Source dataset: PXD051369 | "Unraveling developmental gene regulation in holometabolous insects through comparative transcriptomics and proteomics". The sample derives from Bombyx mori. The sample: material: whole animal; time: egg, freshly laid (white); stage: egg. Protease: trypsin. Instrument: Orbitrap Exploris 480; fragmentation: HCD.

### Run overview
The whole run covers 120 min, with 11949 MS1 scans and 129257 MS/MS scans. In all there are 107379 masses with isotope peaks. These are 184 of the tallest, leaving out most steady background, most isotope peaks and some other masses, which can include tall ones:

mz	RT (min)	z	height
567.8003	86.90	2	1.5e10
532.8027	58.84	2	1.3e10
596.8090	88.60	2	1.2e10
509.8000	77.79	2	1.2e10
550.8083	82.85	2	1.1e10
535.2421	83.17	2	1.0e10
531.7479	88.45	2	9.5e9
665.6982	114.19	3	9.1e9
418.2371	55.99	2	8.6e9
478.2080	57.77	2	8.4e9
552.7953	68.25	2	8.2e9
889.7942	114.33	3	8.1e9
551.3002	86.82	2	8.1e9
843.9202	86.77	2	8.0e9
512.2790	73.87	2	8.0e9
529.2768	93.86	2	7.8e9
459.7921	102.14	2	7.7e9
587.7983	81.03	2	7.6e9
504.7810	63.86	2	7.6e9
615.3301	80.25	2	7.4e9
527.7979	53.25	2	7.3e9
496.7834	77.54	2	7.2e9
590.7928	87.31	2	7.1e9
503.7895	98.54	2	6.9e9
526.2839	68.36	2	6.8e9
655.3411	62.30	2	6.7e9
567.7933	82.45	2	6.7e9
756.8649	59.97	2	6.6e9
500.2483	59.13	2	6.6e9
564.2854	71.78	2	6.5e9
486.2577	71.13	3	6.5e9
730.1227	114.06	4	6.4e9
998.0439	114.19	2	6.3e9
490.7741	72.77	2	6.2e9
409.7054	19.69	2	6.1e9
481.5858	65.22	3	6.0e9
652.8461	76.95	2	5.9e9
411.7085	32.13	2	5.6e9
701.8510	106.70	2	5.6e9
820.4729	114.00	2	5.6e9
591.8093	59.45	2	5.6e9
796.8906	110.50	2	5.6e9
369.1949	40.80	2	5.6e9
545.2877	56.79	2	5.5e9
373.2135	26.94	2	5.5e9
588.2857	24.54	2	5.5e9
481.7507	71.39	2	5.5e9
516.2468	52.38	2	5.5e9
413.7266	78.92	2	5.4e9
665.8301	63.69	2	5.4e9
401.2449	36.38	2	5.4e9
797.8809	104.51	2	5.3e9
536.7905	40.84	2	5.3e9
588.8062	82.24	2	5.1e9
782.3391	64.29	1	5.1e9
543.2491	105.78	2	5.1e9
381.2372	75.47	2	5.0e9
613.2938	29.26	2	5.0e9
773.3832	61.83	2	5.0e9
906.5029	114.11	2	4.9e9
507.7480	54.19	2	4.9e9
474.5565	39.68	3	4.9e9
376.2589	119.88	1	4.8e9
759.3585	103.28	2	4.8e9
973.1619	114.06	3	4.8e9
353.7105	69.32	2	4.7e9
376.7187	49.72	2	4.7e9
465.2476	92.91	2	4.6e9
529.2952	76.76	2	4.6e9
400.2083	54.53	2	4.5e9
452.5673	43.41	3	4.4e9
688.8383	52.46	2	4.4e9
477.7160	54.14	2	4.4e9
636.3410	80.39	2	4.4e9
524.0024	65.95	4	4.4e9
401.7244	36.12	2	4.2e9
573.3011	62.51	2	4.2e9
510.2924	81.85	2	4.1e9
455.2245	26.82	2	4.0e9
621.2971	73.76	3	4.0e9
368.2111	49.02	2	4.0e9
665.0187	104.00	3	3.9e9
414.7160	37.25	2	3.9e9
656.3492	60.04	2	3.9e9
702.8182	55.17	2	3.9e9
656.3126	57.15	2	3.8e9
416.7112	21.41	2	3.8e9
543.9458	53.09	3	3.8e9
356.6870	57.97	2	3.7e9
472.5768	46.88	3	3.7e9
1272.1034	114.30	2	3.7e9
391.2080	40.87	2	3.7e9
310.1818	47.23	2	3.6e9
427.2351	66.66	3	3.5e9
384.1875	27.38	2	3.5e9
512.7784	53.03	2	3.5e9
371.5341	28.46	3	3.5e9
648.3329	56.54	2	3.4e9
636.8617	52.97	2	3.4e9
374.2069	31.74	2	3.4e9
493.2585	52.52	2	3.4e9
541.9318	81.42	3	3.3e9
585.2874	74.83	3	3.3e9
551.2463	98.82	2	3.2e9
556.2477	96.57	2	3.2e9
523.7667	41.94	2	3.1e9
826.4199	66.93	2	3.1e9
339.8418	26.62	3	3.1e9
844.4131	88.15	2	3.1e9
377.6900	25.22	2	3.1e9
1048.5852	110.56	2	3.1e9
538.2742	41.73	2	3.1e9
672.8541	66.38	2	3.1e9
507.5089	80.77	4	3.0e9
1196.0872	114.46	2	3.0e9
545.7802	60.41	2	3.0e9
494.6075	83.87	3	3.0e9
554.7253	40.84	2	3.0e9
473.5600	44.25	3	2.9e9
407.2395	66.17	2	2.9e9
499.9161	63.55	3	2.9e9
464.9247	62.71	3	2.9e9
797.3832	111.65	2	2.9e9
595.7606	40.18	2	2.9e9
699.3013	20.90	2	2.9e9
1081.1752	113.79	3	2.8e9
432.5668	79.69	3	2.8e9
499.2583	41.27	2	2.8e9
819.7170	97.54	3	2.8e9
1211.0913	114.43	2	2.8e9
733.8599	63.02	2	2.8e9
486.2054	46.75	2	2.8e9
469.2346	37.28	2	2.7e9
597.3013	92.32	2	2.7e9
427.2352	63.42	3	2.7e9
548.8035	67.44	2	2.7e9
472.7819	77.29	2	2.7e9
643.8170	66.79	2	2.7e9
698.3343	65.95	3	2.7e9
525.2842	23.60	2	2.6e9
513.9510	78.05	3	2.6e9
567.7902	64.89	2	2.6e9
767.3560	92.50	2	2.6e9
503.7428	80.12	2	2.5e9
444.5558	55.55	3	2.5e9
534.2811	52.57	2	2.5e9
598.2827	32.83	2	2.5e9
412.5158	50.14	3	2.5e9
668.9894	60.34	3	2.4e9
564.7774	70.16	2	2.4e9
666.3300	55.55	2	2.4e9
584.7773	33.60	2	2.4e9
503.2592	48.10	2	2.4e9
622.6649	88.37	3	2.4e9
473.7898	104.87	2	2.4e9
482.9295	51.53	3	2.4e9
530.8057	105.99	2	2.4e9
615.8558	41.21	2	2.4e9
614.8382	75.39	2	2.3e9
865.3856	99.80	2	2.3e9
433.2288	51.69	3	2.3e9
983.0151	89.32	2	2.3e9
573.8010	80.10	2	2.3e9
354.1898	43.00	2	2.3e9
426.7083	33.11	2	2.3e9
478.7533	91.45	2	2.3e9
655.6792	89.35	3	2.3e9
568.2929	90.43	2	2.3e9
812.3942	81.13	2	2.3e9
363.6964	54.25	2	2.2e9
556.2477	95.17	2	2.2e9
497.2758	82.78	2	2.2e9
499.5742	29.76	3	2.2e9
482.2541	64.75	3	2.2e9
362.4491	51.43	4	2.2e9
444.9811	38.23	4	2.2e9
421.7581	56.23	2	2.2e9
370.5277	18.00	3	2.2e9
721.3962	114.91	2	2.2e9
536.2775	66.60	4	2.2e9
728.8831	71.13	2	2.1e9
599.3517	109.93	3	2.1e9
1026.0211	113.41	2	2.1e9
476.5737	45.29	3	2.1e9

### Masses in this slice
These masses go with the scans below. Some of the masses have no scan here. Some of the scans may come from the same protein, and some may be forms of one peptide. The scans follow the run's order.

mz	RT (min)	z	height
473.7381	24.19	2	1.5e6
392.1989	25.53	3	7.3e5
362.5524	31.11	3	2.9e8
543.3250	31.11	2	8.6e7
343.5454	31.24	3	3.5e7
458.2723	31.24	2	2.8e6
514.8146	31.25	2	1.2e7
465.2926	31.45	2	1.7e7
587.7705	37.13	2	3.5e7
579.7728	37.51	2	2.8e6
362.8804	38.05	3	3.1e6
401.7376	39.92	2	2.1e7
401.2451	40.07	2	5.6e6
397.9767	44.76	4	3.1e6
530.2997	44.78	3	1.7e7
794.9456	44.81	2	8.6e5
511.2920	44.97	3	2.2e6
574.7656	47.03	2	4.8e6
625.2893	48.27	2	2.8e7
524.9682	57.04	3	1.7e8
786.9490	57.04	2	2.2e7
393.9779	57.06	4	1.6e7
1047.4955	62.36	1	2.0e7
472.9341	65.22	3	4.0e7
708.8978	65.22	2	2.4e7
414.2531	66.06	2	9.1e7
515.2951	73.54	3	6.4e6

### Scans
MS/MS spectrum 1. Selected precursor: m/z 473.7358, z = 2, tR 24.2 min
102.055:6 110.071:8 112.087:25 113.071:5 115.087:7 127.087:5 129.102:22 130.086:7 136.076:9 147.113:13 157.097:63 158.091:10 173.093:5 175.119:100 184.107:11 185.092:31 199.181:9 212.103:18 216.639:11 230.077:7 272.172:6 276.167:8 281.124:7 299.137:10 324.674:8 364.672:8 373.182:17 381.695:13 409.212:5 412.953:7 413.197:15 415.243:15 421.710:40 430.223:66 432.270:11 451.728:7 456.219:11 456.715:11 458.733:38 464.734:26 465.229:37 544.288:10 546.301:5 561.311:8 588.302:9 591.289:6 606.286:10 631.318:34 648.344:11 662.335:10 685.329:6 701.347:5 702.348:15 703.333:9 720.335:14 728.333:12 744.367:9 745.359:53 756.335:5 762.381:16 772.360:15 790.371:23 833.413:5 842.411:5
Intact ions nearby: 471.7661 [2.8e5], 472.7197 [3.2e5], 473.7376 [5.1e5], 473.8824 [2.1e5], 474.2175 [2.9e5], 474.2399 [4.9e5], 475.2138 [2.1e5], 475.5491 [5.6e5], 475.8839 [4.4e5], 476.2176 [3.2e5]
Hits:
- SPNSETRR [0.90]
Protein: Vitellogenin (VG, Q27309)
Peak identities: y1 175.119; y3 432.270; y4 561.311; y5 648.344; y5++ 324.674; y6 762.381; y6++ 381.695; y7++ 430.223; b2 185.092; b3 299.137; b7 772.360; y1-NH3 158.091; y3-NH3 415.243; y4-NH3 544.288; y5-NH3 631.318; y6-H2O 744.367; y6-NH3 745.359; y6-NH3++ 373.182; y7-NH3 842.411; y7-NH3++ 421.710; b3-H2O 281.124; a2 157.097; p-H2O++ 464.734; p-NH3++ 465.229; internal PN-CO 184.107; internal PN 212.103; internal PNSETR 685.329; Imm-E 102.055; Imm-R-NH3 112.087

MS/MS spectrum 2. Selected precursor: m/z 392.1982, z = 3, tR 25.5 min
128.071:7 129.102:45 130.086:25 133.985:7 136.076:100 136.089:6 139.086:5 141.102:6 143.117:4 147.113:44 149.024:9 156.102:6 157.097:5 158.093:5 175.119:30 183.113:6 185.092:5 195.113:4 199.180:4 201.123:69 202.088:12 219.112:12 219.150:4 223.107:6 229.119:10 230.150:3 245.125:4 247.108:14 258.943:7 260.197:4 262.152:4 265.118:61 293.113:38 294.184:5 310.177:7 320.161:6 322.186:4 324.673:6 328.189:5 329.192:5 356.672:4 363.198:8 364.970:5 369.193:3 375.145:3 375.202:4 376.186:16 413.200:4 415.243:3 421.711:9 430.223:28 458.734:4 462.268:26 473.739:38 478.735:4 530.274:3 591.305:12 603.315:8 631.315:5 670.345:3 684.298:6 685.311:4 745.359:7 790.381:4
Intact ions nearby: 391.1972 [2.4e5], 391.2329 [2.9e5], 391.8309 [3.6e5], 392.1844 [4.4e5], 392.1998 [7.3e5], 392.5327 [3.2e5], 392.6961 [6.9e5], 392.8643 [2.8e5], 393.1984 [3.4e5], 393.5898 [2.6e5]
Relative to scan 1, this peptide measures about 228.12 Da heavier. Shared peaks include that scan's y1, y5++ and y7++. Moved by the same mass: that scan's b2 to 413.200 (b4 here).
Hits:
- DLSPNSETRR [0.99]
Protein: Vitellogenin (VG, Q27309)
Peak identities: y1 175.119; y5++ 324.673; y7++ 430.223; y8++ 473.739; y9++ 530.274; b2 229.119; b4 413.200; y1-NH3 158.093; y3-NH3 415.243; y5-NH3 631.315; y6-NH3 745.359; y7-NH3++ 421.711; a2 201.123

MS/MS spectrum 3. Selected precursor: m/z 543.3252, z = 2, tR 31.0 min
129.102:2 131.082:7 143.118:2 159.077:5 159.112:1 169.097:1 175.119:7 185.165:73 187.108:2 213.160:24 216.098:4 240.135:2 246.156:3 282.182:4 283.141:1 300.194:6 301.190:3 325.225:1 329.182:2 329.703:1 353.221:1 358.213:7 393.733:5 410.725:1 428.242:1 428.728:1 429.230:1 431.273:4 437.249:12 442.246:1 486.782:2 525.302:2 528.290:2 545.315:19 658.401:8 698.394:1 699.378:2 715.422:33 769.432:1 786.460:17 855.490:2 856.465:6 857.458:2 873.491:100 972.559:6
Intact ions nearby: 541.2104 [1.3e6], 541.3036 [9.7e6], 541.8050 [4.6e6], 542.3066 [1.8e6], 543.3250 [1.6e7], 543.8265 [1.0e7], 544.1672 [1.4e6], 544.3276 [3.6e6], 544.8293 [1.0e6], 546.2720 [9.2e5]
Hits:
- LVSAGINK[+57.0215]AR [0.90]
Protein: Vitellogenin (VG, Q27309)
Peak identities: y1 175.119; y2 246.156; y3 431.273; y4 545.315; y5 658.401; y5++ 329.703; y6 715.422; y6++ 358.213; y7 786.460; y7++ 393.733; y8 873.491; y8++ 437.249; y9 972.559; y9++ 486.782; b2 213.160; b3 300.194; y4-NH3 528.290; y6-NH3 698.394; y7-NH3 769.432; y8-NH3 856.465; b3-H2O 282.182; b4-H2O 353.221; a2 185.165; internal SA-CO 131.082; internal SA 159.077; internal VS-CO 159.112; internal VS-H2O 169.097; internal VS 187.108; internal SAG 216.098; internal SAGI 329.182

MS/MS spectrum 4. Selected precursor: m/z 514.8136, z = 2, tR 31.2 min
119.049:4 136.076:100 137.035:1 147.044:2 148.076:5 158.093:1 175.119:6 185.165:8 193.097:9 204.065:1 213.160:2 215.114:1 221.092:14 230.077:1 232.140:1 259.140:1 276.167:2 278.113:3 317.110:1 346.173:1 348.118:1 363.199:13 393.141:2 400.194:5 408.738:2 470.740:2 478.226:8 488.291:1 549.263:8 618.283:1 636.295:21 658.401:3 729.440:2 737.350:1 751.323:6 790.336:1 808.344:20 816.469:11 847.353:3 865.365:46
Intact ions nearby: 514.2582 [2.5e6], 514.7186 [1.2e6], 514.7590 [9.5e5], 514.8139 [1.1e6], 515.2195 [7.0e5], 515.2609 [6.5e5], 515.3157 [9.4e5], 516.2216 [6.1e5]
Compared with scan 3, this peptide measures about 57.02 Da lighter. The peaks in common include that scan's b2 and y1. Shifted by that mass, divided by the ion's charge: scan 3's y4 to 488.291, y6 to 658.401, y7 to 729.440, y8 to 816.469, y8++ to 408.738.
Hits:
- LVSAGINKAR [0.90]
Protein: Vitellogenin (VG, Q27309)
Peak identities: y1 175.119; y4 488.291; y6 658.401; y7 729.440; y8 816.469; y8++ 408.738; b2 213.160; y1-NH3 158.093; a2 185.165

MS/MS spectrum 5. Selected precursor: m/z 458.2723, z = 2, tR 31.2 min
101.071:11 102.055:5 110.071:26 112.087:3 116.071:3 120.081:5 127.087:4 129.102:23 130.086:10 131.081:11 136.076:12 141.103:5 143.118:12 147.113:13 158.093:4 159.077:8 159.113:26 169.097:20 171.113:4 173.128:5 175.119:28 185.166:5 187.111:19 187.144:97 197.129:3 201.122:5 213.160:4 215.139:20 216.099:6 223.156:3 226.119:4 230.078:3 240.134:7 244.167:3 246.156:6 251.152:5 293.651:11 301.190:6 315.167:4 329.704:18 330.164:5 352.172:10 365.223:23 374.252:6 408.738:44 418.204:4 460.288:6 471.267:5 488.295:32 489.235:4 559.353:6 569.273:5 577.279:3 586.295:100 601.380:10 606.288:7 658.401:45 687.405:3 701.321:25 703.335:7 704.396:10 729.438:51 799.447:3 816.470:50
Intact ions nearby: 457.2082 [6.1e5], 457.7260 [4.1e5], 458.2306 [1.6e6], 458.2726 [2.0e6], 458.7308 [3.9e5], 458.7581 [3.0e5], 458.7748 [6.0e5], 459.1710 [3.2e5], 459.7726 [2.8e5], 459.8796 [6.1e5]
Against scan 4, the neutral mass is about 113.08 Da lighter. The two peak together, so the shorter may have broken off the longer in the ion source. The peaks in common include scan 4's y1, y4, y6, y7, y8 and y8++.
Hits:
- VSAGINKAR [0.99]
Protein: Vitellogenin (VG, Q27309)
Peak identities: y1 175.119; y2 246.156; y3 374.252; y4 488.295; y5 601.380; y5++ 301.190; y6 658.401; y6++ 329.704; y7 729.438; y7++ 365.223; y8 816.470; y8++ 408.738; b2 187.111; b4 315.167; y1-NH3 158.093; y4-NH3 471.267; y8-NH3 799.447; b2-H2O 169.097; b3-H2O 240.134; a2 159.113; internal SA-CO 131.081; internal GI-CO 143.118; internal SA 159.077; internal GI 171.113; internal SAG 216.099; Imm-R-NH3 112.087

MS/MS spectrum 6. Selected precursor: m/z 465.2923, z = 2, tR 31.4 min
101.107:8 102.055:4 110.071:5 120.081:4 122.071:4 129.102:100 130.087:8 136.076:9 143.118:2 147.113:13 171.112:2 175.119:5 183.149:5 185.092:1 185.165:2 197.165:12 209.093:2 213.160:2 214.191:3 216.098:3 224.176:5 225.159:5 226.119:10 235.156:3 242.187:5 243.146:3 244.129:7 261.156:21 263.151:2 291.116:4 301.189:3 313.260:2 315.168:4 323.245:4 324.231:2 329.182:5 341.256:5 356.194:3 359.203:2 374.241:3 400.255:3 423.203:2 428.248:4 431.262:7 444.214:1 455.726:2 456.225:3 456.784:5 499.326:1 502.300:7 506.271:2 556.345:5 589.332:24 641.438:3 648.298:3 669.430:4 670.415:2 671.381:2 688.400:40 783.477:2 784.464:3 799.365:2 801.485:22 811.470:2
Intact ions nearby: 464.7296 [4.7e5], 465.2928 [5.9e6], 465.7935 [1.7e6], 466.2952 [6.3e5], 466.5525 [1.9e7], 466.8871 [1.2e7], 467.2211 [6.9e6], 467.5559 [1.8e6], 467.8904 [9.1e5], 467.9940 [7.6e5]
Hits:
- KLVSAGINK [0.99]
Protein: Vitellogenin (VG, Q27309)
Peak identities: y1 147.113; y2 261.156; y3 374.241; y4 431.262; y5 502.300; y6 589.332; y7 688.400; y8 801.485; b2 242.187; b3 341.256; b5 499.326; b6 556.345; b7 669.430; b8 783.477; y1-H2O 129.102; y1-NH3 130.087; y2-H2O 243.146; y2-NH3 244.129; y8-NH3 784.464; b2-H2O 224.176; b2-NH3 225.159; b3-H2O 323.245; b3-NH3 324.231; a1 101.107; a2 214.191; a3 313.260; a7 641.438; p-NH3++ 456.784; internal GI-CO 143.118; internal GI 171.112; internal LV-CO 185.165; internal LV 213.160; internal SAG 216.098; internal VSAG 315.168; internal SAGI 329.182; internal AGIN 356.194

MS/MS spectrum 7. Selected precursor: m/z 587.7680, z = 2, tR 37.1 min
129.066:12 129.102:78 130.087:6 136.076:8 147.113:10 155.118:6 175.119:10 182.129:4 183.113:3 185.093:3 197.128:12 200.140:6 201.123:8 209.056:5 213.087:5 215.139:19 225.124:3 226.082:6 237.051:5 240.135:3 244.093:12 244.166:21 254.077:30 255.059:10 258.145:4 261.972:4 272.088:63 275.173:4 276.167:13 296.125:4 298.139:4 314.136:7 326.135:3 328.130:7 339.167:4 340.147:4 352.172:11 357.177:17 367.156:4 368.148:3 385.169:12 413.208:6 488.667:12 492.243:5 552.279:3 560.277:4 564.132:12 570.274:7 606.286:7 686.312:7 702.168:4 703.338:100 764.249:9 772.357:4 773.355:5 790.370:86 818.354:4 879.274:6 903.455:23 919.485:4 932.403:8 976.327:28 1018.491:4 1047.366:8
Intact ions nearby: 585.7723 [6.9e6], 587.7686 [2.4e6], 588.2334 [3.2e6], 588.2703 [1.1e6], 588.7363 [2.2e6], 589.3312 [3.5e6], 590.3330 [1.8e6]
Hits:
- [+42.0106]-NDLSPNSETR [0.65]
Protein: Vitellogenin (VG, Q27309), if the peptide is right
Peak identities: y1 175.119; y2 276.167; y4 492.243; y5 606.286; y6 703.338; y6++ 352.172; y7 790.370; y8 903.455; y9 1018.491; b2 272.088; b3 385.169; y6-NH3 686.312; y7-H2O 772.357; b2-H2O 254.077; b2-NH3 255.059; b3-NH3 368.148; a1 129.066; a2 244.093; a3 357.177; internal LS-H2O 183.113; internal SP 185.093; internal LS 201.123

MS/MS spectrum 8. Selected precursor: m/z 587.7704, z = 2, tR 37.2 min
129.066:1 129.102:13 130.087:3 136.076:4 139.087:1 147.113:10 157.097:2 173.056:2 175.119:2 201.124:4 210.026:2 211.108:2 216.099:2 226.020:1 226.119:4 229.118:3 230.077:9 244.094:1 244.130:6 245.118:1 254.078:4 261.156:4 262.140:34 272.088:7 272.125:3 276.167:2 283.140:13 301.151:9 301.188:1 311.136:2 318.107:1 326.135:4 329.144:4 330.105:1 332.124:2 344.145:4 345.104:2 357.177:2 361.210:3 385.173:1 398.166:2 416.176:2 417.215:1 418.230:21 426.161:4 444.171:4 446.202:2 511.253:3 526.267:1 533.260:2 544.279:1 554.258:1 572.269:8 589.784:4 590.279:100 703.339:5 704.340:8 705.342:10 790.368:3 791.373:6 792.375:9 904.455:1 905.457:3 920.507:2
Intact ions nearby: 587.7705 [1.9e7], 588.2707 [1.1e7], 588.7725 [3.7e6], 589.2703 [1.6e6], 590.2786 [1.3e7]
Hits:
- [+42.0106]-NDLSPNSETR [0.35]
Protein: Vitellogenin (VG, Q27309), if the peptide is right
Peak identities: y1 175.119; y2 276.167; y6 703.339; y7 790.368; b2 272.088; b3 385.173; b2-H2O 254.078; a1 129.066; a2 244.094; a3 357.177

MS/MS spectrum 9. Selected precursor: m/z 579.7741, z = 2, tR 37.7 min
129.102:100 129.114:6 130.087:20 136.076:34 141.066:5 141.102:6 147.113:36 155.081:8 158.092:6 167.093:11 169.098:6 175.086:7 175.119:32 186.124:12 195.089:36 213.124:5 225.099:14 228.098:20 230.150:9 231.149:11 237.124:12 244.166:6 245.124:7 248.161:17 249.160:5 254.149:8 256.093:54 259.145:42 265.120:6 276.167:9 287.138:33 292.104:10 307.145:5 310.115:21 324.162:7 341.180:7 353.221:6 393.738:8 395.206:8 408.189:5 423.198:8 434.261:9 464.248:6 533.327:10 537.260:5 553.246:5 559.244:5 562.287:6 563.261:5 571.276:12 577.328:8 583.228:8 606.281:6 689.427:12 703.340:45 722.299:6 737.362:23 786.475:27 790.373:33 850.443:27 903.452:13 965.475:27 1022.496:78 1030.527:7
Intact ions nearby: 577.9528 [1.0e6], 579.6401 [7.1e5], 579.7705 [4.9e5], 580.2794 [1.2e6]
Hits:
- [+26.0157]-NDLSPNSETR [0.85]
Protein: Vitellogenin (VG, Q27309)
Peak identities: y1 175.119; y2 276.167; y5 606.281; y6 703.340; y7 790.373; y8 903.452; b1 141.066; b2 256.093; y1-NH3 158.092; y2-NH3 259.145; a2 228.098; a3 341.180; Imm-R 129.114

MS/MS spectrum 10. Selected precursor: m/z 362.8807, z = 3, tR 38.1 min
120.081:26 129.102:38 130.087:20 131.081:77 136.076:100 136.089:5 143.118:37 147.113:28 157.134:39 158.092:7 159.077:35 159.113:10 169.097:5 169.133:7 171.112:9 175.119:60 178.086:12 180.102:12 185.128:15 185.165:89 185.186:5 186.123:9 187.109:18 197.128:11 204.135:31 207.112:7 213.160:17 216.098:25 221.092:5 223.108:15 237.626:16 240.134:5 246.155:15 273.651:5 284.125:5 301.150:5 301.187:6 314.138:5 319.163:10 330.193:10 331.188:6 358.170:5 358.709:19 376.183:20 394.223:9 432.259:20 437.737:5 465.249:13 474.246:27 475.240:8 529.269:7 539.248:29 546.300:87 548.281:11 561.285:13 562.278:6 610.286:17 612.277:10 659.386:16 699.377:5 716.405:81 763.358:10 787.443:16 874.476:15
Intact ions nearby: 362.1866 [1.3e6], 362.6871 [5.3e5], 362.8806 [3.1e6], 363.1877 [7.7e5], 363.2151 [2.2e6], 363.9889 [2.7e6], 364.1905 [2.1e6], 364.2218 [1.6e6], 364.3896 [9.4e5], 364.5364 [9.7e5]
Against scan 3, the neutral mass is about 0.98 Da heavier. The peaks in common include that scan's b2, y1 and y2. Moved by the same mass, divided by the ion's charge: that scan's y3 to 432.259, y4 to 546.300, y5 to 659.386, y5++ to 330.193, y6 to 716.405.
Hits:
- LVSAGINK[+58.0055]AR [0.75]
Protein: Vitellogenin (VG, Q27309), if the peptide is right
Peak identities: y1 175.119; y2 246.155; y3 432.259; y4 546.300; y4++ 273.651; y5 659.386; y5++ 330.193; y6 716.405; y6++ 358.709; y7 787.443; y7++ 394.223; y8 874.476; y8++ 437.737; b2 213.160; y1-NH3 158.092; y4-NH3 529.269; y6-NH3 699.377; a2 185.165; internal SAG 216.098

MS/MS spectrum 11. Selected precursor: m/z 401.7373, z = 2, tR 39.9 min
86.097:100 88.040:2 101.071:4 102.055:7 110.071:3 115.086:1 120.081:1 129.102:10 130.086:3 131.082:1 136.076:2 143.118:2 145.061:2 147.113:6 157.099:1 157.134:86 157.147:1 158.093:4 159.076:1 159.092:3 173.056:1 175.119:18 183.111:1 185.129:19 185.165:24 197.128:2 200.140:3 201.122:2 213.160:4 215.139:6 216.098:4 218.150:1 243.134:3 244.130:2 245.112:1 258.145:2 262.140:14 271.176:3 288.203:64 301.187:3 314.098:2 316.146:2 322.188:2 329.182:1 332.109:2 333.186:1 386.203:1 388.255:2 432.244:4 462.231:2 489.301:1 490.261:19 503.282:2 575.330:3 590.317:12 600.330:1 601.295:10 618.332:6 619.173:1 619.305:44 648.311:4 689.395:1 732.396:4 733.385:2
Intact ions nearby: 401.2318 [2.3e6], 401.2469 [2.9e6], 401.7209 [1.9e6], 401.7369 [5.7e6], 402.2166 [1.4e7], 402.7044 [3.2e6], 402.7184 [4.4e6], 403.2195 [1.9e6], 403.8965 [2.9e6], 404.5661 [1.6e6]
Relative to scan 4, the neutral mass is about 226.15 Da lighter. Recurring here: scan 4's b2. Shifted by that mass: scan 4's y4 to 262.140 (y2 here), y6 to 432.244 (y4 here), y7 to 503.282 (y5 here), y8 to 590.317 (y6 here).
Hits:
- LVSAGIN[+0.9840]K [0.90]
Protein: Vitellogenin (VG, Q27309)
Peak identities: y1 147.113; y2 262.140; y4 432.244; y5 503.282; y6 590.317; b2 213.160; y1-H2O 129.102; y1-NH3 130.086; y2-H2O 244.130; y2-NH3 245.112; a2 185.165; internal SAG 216.098; internal VSA 258.145; internal SAGI 329.182; Imm-L/I 86.097

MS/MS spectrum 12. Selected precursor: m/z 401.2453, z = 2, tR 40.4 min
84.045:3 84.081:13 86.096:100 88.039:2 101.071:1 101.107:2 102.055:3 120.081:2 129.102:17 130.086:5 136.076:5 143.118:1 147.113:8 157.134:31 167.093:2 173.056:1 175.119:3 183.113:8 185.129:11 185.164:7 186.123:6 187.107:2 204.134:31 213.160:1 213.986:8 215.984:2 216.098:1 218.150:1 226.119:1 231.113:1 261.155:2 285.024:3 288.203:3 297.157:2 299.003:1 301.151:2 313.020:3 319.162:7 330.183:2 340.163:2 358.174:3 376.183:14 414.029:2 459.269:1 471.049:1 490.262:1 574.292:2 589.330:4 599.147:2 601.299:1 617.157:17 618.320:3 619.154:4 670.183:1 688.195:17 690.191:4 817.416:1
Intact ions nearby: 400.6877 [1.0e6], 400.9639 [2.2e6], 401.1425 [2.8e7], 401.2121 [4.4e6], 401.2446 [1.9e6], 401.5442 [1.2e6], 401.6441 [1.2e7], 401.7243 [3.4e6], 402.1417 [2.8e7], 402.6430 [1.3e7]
Compared with scan 11, the neutral mass is about 0.98 Da lighter. Recurring here: that scan's b2 and y1. Moved by the same mass: scan 11's y2 to 261.155, y6 to 589.330.
Hits:
- LVSAGINK [0.85]
Protein: Vitellogenin (VG, Q27309)
Peak identities: y1 147.113; y2 261.155; y6 589.330; b2 213.160; y1-H2O 129.102; y1-NH3 130.086; a2 185.164; internal SAG 216.098; Imm-K-NH3 84.081; Imm-L/I 86.096; Imm-K 101.107

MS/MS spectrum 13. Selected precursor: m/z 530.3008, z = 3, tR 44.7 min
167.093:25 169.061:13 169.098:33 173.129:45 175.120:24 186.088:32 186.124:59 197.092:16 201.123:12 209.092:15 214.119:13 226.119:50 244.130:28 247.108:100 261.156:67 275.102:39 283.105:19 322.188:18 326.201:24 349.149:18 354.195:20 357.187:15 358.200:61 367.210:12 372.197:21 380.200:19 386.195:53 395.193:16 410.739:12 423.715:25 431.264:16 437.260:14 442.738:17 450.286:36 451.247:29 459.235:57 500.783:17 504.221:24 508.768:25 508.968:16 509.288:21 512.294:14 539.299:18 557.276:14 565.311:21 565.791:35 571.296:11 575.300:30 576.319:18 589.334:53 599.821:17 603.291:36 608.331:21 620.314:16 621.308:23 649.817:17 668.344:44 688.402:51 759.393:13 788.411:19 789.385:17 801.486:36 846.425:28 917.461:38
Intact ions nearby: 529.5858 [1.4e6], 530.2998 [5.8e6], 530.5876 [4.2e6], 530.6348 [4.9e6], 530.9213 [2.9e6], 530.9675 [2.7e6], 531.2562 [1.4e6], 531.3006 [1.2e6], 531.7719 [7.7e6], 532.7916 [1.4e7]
Relative to scan 6, the neutral mass is about 659.31 Da heavier. Shared peaks include that scan's y2, y4, y6, y7 and y8.
Hits:
- RAEM[+15.9949]VK[+57.0215]LVSAGINK [0.90]
Protein: Vitellogenin (VG, Q27309)
Peak identities: y2 261.156; y4 431.264; y6 589.334; y7 688.402; y8 801.486; b3 357.187; b4 504.221; b5 603.291; b6 788.411; b7++ 451.247; b8++ 500.783; b11++ 608.331; y2-NH3 244.130; b5-CH4SO 539.299; b6-NH3++ 386.195; b7-NH3++ 442.738; b10-NH3++ 571.296; b11-NH3++ 599.821; a5 575.300; p-CH4SO+++ 508.968

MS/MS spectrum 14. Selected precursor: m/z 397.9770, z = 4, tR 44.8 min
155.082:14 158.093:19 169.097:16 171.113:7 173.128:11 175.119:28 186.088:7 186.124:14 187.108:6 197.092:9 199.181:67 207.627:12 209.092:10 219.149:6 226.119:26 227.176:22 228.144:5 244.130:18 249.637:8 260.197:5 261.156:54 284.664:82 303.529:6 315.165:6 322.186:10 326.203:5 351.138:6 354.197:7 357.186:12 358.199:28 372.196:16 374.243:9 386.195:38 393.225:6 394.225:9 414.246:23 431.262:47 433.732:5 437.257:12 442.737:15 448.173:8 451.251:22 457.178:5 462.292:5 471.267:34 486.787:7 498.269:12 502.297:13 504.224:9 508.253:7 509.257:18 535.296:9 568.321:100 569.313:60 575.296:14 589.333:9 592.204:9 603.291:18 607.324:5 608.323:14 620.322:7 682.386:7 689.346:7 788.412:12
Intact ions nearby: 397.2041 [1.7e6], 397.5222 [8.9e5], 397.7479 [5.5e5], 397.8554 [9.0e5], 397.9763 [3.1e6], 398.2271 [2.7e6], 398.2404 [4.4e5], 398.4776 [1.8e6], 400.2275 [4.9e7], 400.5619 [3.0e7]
The same neutral mass as scan 13, at another charge and at about the same time. The peaks in common include that scan's b4, b5, b6, b7++, b11++, y2, y4 and y6.
Hits:
- RAEM[+15.9949]VK[+57.0215]LVSAGINK [0.90]
Protein: Vitellogenin (VG, Q27309)
Peak identities: y2 261.156; y3 374.243; y4 431.262; y5 502.297; y6 589.333; b2 228.144; b3 357.186; b4 504.224; b5 603.291; b6 788.412; b7++ 451.251; b11++ 608.323; y2-NH3 244.130; b6-NH3++ 386.195; b7-NH3++ 442.737; b9-H2O++ 535.296; a5 575.296; internal VSAG 315.165

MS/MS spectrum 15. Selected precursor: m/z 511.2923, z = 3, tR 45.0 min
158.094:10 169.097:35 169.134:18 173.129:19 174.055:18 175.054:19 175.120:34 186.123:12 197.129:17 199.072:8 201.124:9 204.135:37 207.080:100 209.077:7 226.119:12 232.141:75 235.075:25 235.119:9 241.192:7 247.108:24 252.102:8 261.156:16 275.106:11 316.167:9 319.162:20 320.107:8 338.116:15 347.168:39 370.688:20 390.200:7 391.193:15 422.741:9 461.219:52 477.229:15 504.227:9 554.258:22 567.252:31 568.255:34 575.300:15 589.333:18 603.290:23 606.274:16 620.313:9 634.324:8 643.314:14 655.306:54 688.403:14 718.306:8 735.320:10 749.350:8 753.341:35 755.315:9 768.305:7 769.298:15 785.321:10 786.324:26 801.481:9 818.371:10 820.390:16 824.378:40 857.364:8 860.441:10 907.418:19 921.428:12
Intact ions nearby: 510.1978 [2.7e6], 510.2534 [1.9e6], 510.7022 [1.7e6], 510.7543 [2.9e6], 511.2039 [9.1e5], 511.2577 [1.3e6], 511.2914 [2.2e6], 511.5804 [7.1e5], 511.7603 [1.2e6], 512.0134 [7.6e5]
Relative to scan 14, this peptide measures about 57.02 Da lighter. The peaks in common include scan 14's b4, b5, y2 and y6. Moved by the same mass, divided by the ion's charge: scan 14's b7++ to 422.741.
Hits:
- RAEM[+15.9949]VKLVSAGINK [0.90]
Protein: Vitellogenin (VG, Q27309)
Peak identities: y2 261.156; y6 589.333; y7 688.403; y8 801.481; b4 504.227; b5 603.290; b7++ 422.741; a5 575.300
Apparently also in the isolation window: VPAFESADGK, 2+, precursor 510.75. Ions: b2 197.129; y2 204.135; y3 319.162; y4 390.200; y5 477.229; y6 606.274; y7 753.341; y8 824.378

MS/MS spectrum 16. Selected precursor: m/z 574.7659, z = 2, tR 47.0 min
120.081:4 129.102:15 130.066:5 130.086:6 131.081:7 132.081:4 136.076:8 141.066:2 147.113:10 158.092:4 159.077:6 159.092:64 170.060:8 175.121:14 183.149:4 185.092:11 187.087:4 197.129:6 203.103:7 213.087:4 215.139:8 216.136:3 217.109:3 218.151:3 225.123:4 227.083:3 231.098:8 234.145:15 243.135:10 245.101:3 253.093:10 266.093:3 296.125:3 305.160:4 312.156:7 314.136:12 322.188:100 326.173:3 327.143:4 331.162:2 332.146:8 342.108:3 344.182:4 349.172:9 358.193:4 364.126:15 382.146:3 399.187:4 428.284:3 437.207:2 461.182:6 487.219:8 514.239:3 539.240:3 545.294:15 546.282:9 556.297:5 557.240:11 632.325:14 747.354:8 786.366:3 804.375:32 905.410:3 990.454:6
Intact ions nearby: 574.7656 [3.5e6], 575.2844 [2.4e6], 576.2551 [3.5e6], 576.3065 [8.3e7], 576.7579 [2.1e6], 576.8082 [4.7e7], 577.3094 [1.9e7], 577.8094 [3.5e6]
Hits:
- GTWGDSPVDSK [0.99]
Protein: Vitellogenin (VG, Q27309)
Peak identities: y1 147.113; y2 234.145; y3 349.172; y5 545.294; y6 632.325; y7 747.354; y8 804.375; y9 990.454; b2 159.077; y1-H2O 129.102; y1-NH3 130.086; y2-H2O 216.136; y3-H2O 331.162; y3-NH3 332.146; y8-H2O 786.366; y9-NH3++ 487.219; b2-H2O 141.066; b3-H2O 327.143; a2 131.081; internal PVD 312.156; internal DSPV 399.187; Imm-W 159.092

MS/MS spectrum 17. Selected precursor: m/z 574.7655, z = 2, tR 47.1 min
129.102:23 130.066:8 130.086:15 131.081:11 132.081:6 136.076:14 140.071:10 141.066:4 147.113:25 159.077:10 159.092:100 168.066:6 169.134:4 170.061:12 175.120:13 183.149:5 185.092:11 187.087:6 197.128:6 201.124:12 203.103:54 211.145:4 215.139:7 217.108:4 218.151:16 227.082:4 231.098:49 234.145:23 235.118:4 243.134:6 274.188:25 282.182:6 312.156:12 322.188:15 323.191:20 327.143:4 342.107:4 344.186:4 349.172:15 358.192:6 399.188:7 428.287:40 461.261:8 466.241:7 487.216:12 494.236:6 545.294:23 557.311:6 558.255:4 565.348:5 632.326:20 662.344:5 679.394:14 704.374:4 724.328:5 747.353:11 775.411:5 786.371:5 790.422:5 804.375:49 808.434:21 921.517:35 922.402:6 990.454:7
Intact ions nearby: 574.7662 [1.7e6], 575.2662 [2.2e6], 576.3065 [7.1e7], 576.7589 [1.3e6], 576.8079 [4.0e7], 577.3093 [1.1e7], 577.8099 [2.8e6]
Same precursor as scan 16 and at about the same time. Recurring here: scan 16's y1, y2, y3, y5, y6, y7, y8 and y9.
Hits:
- GTWGDSPVDSK [0.99]
Protein: Vitellogenin (VG, Q27309)
Peak identities: y1 147.113; y2 234.145; y3 349.172; y5 545.294; y6 632.326; y7 747.353; y8 804.375; y9 990.454; b2 159.077; y1-H2O 129.102; y1-NH3 130.086; y8-H2O 786.371; y9-NH3++ 487.216; b2-H2O 141.066; b3-H2O 327.143; a2 131.081; internal PVD 312.156; internal DSPV 399.188; Imm-W 159.092

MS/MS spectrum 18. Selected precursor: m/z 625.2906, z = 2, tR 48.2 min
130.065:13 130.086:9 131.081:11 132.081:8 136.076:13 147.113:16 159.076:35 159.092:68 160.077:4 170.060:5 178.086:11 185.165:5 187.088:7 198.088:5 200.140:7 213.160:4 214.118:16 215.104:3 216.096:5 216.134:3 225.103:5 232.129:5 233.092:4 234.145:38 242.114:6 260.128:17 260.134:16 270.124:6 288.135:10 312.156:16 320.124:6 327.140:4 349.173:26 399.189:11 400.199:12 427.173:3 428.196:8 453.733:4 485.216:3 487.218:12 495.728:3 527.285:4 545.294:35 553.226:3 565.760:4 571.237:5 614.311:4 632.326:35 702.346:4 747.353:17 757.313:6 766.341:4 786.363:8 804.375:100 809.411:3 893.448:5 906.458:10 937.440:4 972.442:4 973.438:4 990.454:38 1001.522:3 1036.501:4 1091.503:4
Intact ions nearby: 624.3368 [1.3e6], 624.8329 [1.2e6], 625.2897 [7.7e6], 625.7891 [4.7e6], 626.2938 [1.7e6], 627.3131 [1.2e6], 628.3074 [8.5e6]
Relative to scan 16, the neutral mass is about 101.05 Da heavier. Recurring here: that scan's y1, y2, y3, y5, y6, y7, y8 and y9. Shifted by that mass: scan 16's b2 to 260.128 (b3 here).
Hits:
- TGTWGDSPVDSK [0.99]
Protein: Vitellogenin (VG, Q27309)
Peak identities: y1 147.113; y2 234.145; y3 349.173; y5 545.294; y6 632.326; y7 747.353; y8 804.375; y9 990.454; y9++ 495.728; y10 1091.503; b2 159.076; b3 260.128; y1-NH3 130.086; y2-H2O 216.134; y5-H2O 527.285; y6-H2O 614.311; y8-H2O 786.363; y9-H2O 972.442; y9-NH3++ 487.218; y11-H2O++ 565.760; b3-H2O 242.114; b4-H2O 428.196; b5-H2O 485.216; a2 131.081; a3 232.129; internal VD 215.104; internal TW-H2O 270.124; internal TW 288.135; internal PVD 312.156; internal DSPV 399.189; Imm-W 159.092; y9-H2O M+1 973.438

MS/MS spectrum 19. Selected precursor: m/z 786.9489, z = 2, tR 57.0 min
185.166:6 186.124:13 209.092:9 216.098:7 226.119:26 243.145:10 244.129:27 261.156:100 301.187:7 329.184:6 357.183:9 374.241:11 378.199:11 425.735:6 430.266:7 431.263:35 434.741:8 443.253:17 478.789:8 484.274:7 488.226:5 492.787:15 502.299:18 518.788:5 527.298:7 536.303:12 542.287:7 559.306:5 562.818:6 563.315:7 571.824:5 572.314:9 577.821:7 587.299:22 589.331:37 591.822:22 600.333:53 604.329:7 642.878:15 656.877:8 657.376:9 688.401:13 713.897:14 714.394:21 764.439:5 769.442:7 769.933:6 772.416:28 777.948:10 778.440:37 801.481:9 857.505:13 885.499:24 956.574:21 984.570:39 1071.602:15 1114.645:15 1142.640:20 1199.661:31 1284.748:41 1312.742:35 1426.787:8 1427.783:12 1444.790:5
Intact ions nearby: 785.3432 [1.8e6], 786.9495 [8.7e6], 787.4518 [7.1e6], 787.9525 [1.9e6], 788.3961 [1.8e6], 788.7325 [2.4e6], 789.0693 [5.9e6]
Against scan 14, this peptide measures about 16.00 Da lighter. Recurring here: that scan's y2, y3, y4, y5 and y6. Shifted by that mass, divided by the ion's charge: scan 14's b4 to 488.226, b5 to 587.299, b6 to 772.416, b7++ to 443.253, b11++ to 600.333.
Hits:
- RAEMVK[+57.0215]LVSAGINK [0.90]
Protein: Vitellogenin (VG, Q27309)
Peak identities: y2 261.156; y3 374.241; y4 431.263; y5 502.299; y6 589.331; y7 688.401; y8 801.481; b4 488.226; b5 587.299; b6 772.416; b7 885.499; b7++ 443.253; b8 984.570; b8++ 492.787; b9 1071.602; b9++ 536.303; b10 1142.640; b10++ 571.824; b11 1199.661; b11++ 600.333; b12 1312.742; b12++ 656.877; b13 1426.787; b13++ 713.897; y2-H2O 243.145; y2-NH3 244.129; b7-NH3++ 434.741; b8-NH3++ 484.274; b9-H2O++ 527.298; b10-H2O++ 562.818; b10-NH3++ 563.315; b11-NH3++ 591.822; a5 559.306; a7 857.505; a8 956.574; a10 1114.645; a12 1284.748; p-H2O++ 777.948; p-NH3++ 778.440; internal SAG 216.098; internal SAGI 329.184; b12++ M+1 657.376; b13++ M+1 714.394; b13 M+1 1427.783

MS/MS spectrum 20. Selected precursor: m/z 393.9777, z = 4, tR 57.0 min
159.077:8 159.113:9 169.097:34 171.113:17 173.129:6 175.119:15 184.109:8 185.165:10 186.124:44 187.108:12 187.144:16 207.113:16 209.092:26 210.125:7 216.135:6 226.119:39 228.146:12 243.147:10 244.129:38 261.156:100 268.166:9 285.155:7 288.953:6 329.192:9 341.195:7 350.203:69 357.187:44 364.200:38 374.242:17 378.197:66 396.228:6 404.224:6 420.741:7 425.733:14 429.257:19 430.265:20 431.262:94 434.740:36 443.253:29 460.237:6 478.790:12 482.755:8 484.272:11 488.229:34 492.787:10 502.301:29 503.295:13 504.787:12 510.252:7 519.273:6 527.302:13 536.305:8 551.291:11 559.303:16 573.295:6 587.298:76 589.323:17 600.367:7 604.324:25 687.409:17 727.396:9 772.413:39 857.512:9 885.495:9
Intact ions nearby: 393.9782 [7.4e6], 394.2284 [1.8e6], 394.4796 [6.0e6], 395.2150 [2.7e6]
Same neutral mass as scan 19, at another charge and at about the same time. The peaks in common include scan 19's b7++, b8++, b9++, y2, y3, y4, y5 and y6.
Hits:
- RAEMVK[+57.0215]LVSAGINK [0.90]
Protein: Vitellogenin (VG, Q27309)
Peak identities: y2 261.156; y3 374.242; y4 431.262; y4++ 216.135; y5 502.301; y6 589.323; b2 228.146; b3 357.187; b4 488.229; b5 587.298; b6 772.413; b7 885.495; b7++ 443.253; b8++ 492.787; b9++ 536.305; y2-H2O 243.147; y2-NH3 244.129; b6-NH3++ 378.197; b7-NH3++ 434.740; b8-NH3++ 484.272; b9-H2O++ 527.302; a3 329.192; a4 460.237; a5 559.303; internal SA 159.077; internal VS-CO 159.113; internal VS-H2O 169.097; internal GI 171.113; internal VS 187.108; internal GIN 285.155

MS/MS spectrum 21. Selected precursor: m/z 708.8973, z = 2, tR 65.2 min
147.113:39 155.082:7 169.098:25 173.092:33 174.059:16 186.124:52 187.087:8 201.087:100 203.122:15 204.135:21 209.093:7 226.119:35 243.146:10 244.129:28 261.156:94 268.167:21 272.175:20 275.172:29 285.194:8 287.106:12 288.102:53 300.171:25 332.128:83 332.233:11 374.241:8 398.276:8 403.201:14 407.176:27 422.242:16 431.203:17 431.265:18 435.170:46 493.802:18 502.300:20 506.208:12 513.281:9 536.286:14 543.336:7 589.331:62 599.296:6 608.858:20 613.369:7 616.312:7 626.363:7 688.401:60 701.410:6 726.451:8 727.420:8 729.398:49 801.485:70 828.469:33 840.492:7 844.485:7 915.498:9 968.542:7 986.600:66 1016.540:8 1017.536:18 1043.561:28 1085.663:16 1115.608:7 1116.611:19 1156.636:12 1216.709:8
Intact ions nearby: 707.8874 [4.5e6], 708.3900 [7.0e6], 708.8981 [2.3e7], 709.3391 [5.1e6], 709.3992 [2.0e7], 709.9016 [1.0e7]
Compared with scan 20, this peptide measures about 156.10 Da lighter. Recurring here: that scan's y2, y3, y4, y5 and y6. Shifted by that mass: scan 20's b3 to 201.087 (b2 here), b4 to 332.128 (b3 here), b6 to 616.312 (b5 here), b7 to 729.398 (b6 here).
Hits:
- AEMVK[+57.0215]LVSAGINK [0.90]
Protein: Vitellogenin (VG, Q27309)
Peak identities: y1 147.113; y2 261.156; y3 374.241; y4 431.265; y5 502.300; y6 589.331; y7 688.401; y8 801.485; y9 986.600; y9++ 493.802; y10 1085.663; y10++ 543.336; y11 1216.709; y11++ 608.858; b2 201.087; b3 332.128; b5 616.312; b6 729.398; b7 828.469; b8 915.498; b10 1043.561; b11 1156.636; y2-H2O 243.146; y2-NH3 244.129; b10-H2O++ 513.281; a2 173.092; internal VK[+57.0215] 285.194; internal VK[+57.0215]L 398.276

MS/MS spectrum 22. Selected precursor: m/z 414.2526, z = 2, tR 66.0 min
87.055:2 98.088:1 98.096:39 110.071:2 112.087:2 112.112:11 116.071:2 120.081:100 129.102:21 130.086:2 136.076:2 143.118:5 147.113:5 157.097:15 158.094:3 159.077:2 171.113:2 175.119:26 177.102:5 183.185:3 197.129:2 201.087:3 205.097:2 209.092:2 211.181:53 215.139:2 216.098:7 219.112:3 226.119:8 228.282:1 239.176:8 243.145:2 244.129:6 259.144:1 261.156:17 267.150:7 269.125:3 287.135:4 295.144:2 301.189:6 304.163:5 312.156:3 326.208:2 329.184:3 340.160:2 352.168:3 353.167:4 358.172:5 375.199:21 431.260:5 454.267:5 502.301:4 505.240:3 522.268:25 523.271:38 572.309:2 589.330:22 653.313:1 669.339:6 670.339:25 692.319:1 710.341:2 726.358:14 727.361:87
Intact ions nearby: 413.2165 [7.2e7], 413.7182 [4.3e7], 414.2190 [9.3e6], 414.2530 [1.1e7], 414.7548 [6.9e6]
Relative to scan 12, this peptide measures about 26.01 Da heavier. The peaks in common include that scan's y1, y2 and y6. Moved by the same mass: scan 12's b2 to 239.176.
Hits:
- [+26.0157]-LVSAGINK [0.75]
Protein: Vitellogenin (VG, Q27309), if the peptide is right
Peak identities: y1 147.113; y2 261.156; y4 431.260; y5 502.301; y6 589.330; b2 239.176; b3 326.208; b5 454.267; y1-H2O 129.102; y1-NH3 130.086; y2-H2O 243.145; y2-NH3 244.129; y6-NH3 572.309; a1 112.112; a2 211.181; internal SAG 216.098; internal SAGI 329.184; Imm-N 87.055

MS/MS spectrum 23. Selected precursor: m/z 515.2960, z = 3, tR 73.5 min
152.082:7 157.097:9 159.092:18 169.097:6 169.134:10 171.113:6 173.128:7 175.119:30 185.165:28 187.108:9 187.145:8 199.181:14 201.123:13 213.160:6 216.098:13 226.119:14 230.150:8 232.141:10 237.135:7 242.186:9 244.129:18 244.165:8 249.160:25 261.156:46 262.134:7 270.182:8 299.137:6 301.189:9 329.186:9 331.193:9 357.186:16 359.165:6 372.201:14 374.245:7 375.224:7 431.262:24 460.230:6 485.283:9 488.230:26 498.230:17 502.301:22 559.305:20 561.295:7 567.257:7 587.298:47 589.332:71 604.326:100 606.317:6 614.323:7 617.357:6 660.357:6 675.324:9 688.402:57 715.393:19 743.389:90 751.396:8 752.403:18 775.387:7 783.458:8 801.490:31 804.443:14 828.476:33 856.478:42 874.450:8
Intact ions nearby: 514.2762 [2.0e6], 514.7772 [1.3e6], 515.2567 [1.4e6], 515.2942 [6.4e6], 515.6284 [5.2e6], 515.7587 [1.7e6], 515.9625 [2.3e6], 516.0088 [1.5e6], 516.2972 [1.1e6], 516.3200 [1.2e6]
Against scan 20, the neutral mass is about 29.02 Da lighter. Recurring here: that scan's b3, b4, b5, y2, y3, y4, y5 and y6. Shifted by that mass: scan 20's b6 to 743.389, b7 to 856.478.
Hits:
- RAEMVK[+27.9949]LVSAGINK [0.90]
Protein: Vitellogenin (VG, Q27309)
Peak identities: y2 261.156; y3 374.245; y4 431.262; y5 502.301; y6 589.332; y7 688.402; y8 801.490; b3 357.186; b4 488.230; b5 587.298; b6 743.389; b6++ 372.201; b7 856.478; y2-NH3 244.129; a5 559.305; a6 715.393; a7 828.476; internal VS-H2O 169.097; internal GI 171.113; internal LV-CO 185.165; internal VS 187.108; internal LV 213.160; internal SAG 216.098; internal K[+27.9949]L-CO 242.186; internal K[+27.9949]L 270.182

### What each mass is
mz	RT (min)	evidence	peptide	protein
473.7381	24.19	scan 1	SPNSETRR	VG
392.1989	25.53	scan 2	DLSPNSETRR	VG
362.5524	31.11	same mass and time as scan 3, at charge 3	LVSAGINK[+57.0215]AR	VG
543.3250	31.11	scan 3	LVSAGINK[+57.0215]AR	VG
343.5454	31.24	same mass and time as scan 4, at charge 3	LVSAGINKAR	VG
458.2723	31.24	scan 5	VSAGINKAR	VG
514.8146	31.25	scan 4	LVSAGINKAR	VG
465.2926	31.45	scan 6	KLVSAGINK	VG
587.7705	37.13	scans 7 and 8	[+42.0106]-NDLSPNSETR (uncertain)	VG, if the peptide is right
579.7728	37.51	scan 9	[+26.0157]-NDLSPNSETR	VG
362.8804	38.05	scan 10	LVSAGINK[+58.0055]AR (uncertain)	VG, if the peptide is right
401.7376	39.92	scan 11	LVSAGIN[+0.9840]K	VG
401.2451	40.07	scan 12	LVSAGINK	VG
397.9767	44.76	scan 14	RAEM[+15.9949]VK[+57.0215]LVSAGINK	VG
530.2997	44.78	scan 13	RAEM[+15.9949]VK[+57.0215]LVSAGINK	VG
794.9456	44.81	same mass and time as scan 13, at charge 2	RAEM[+15.9949]VK[+57.0215]LVSAGINK	VG
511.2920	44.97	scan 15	RAEM[+15.9949]VKLVSAGINK	VG
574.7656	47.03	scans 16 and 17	GTWGDSPVDSK	VG
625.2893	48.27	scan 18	TGTWGDSPVDSK	VG
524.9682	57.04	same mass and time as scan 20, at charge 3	RAEMVK[+57.0215]LVSAGINK	VG
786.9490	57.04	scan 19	RAEMVK[+57.0215]LVSAGINK	VG
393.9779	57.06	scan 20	RAEMVK[+57.0215]LVSAGINK	VG
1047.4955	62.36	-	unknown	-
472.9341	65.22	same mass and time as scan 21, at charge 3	AEMVK[+57.0215]LVSAGINK	VG
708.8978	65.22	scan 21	AEMVK[+57.0215]LVSAGINK	VG
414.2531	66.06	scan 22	[+26.0157]-LVSAGINK (uncertain)	VG, if the peptide is right
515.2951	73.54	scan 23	RAEMVK[+27.9949]LVSAGINK	VG

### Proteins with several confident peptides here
- Scans 1, 2, 3, 4, 5, 6, 9, 11, 12, 13, 14, 15, 16, 17, 18, 19, 20, 21 and 23: 11 peptides of Vitellogenin (VG, Q27309). These scans cover residues 1174-1199 and 1220-1231 of its 1782 residues. Scans 7, 8, 10 and 22 may belong here too.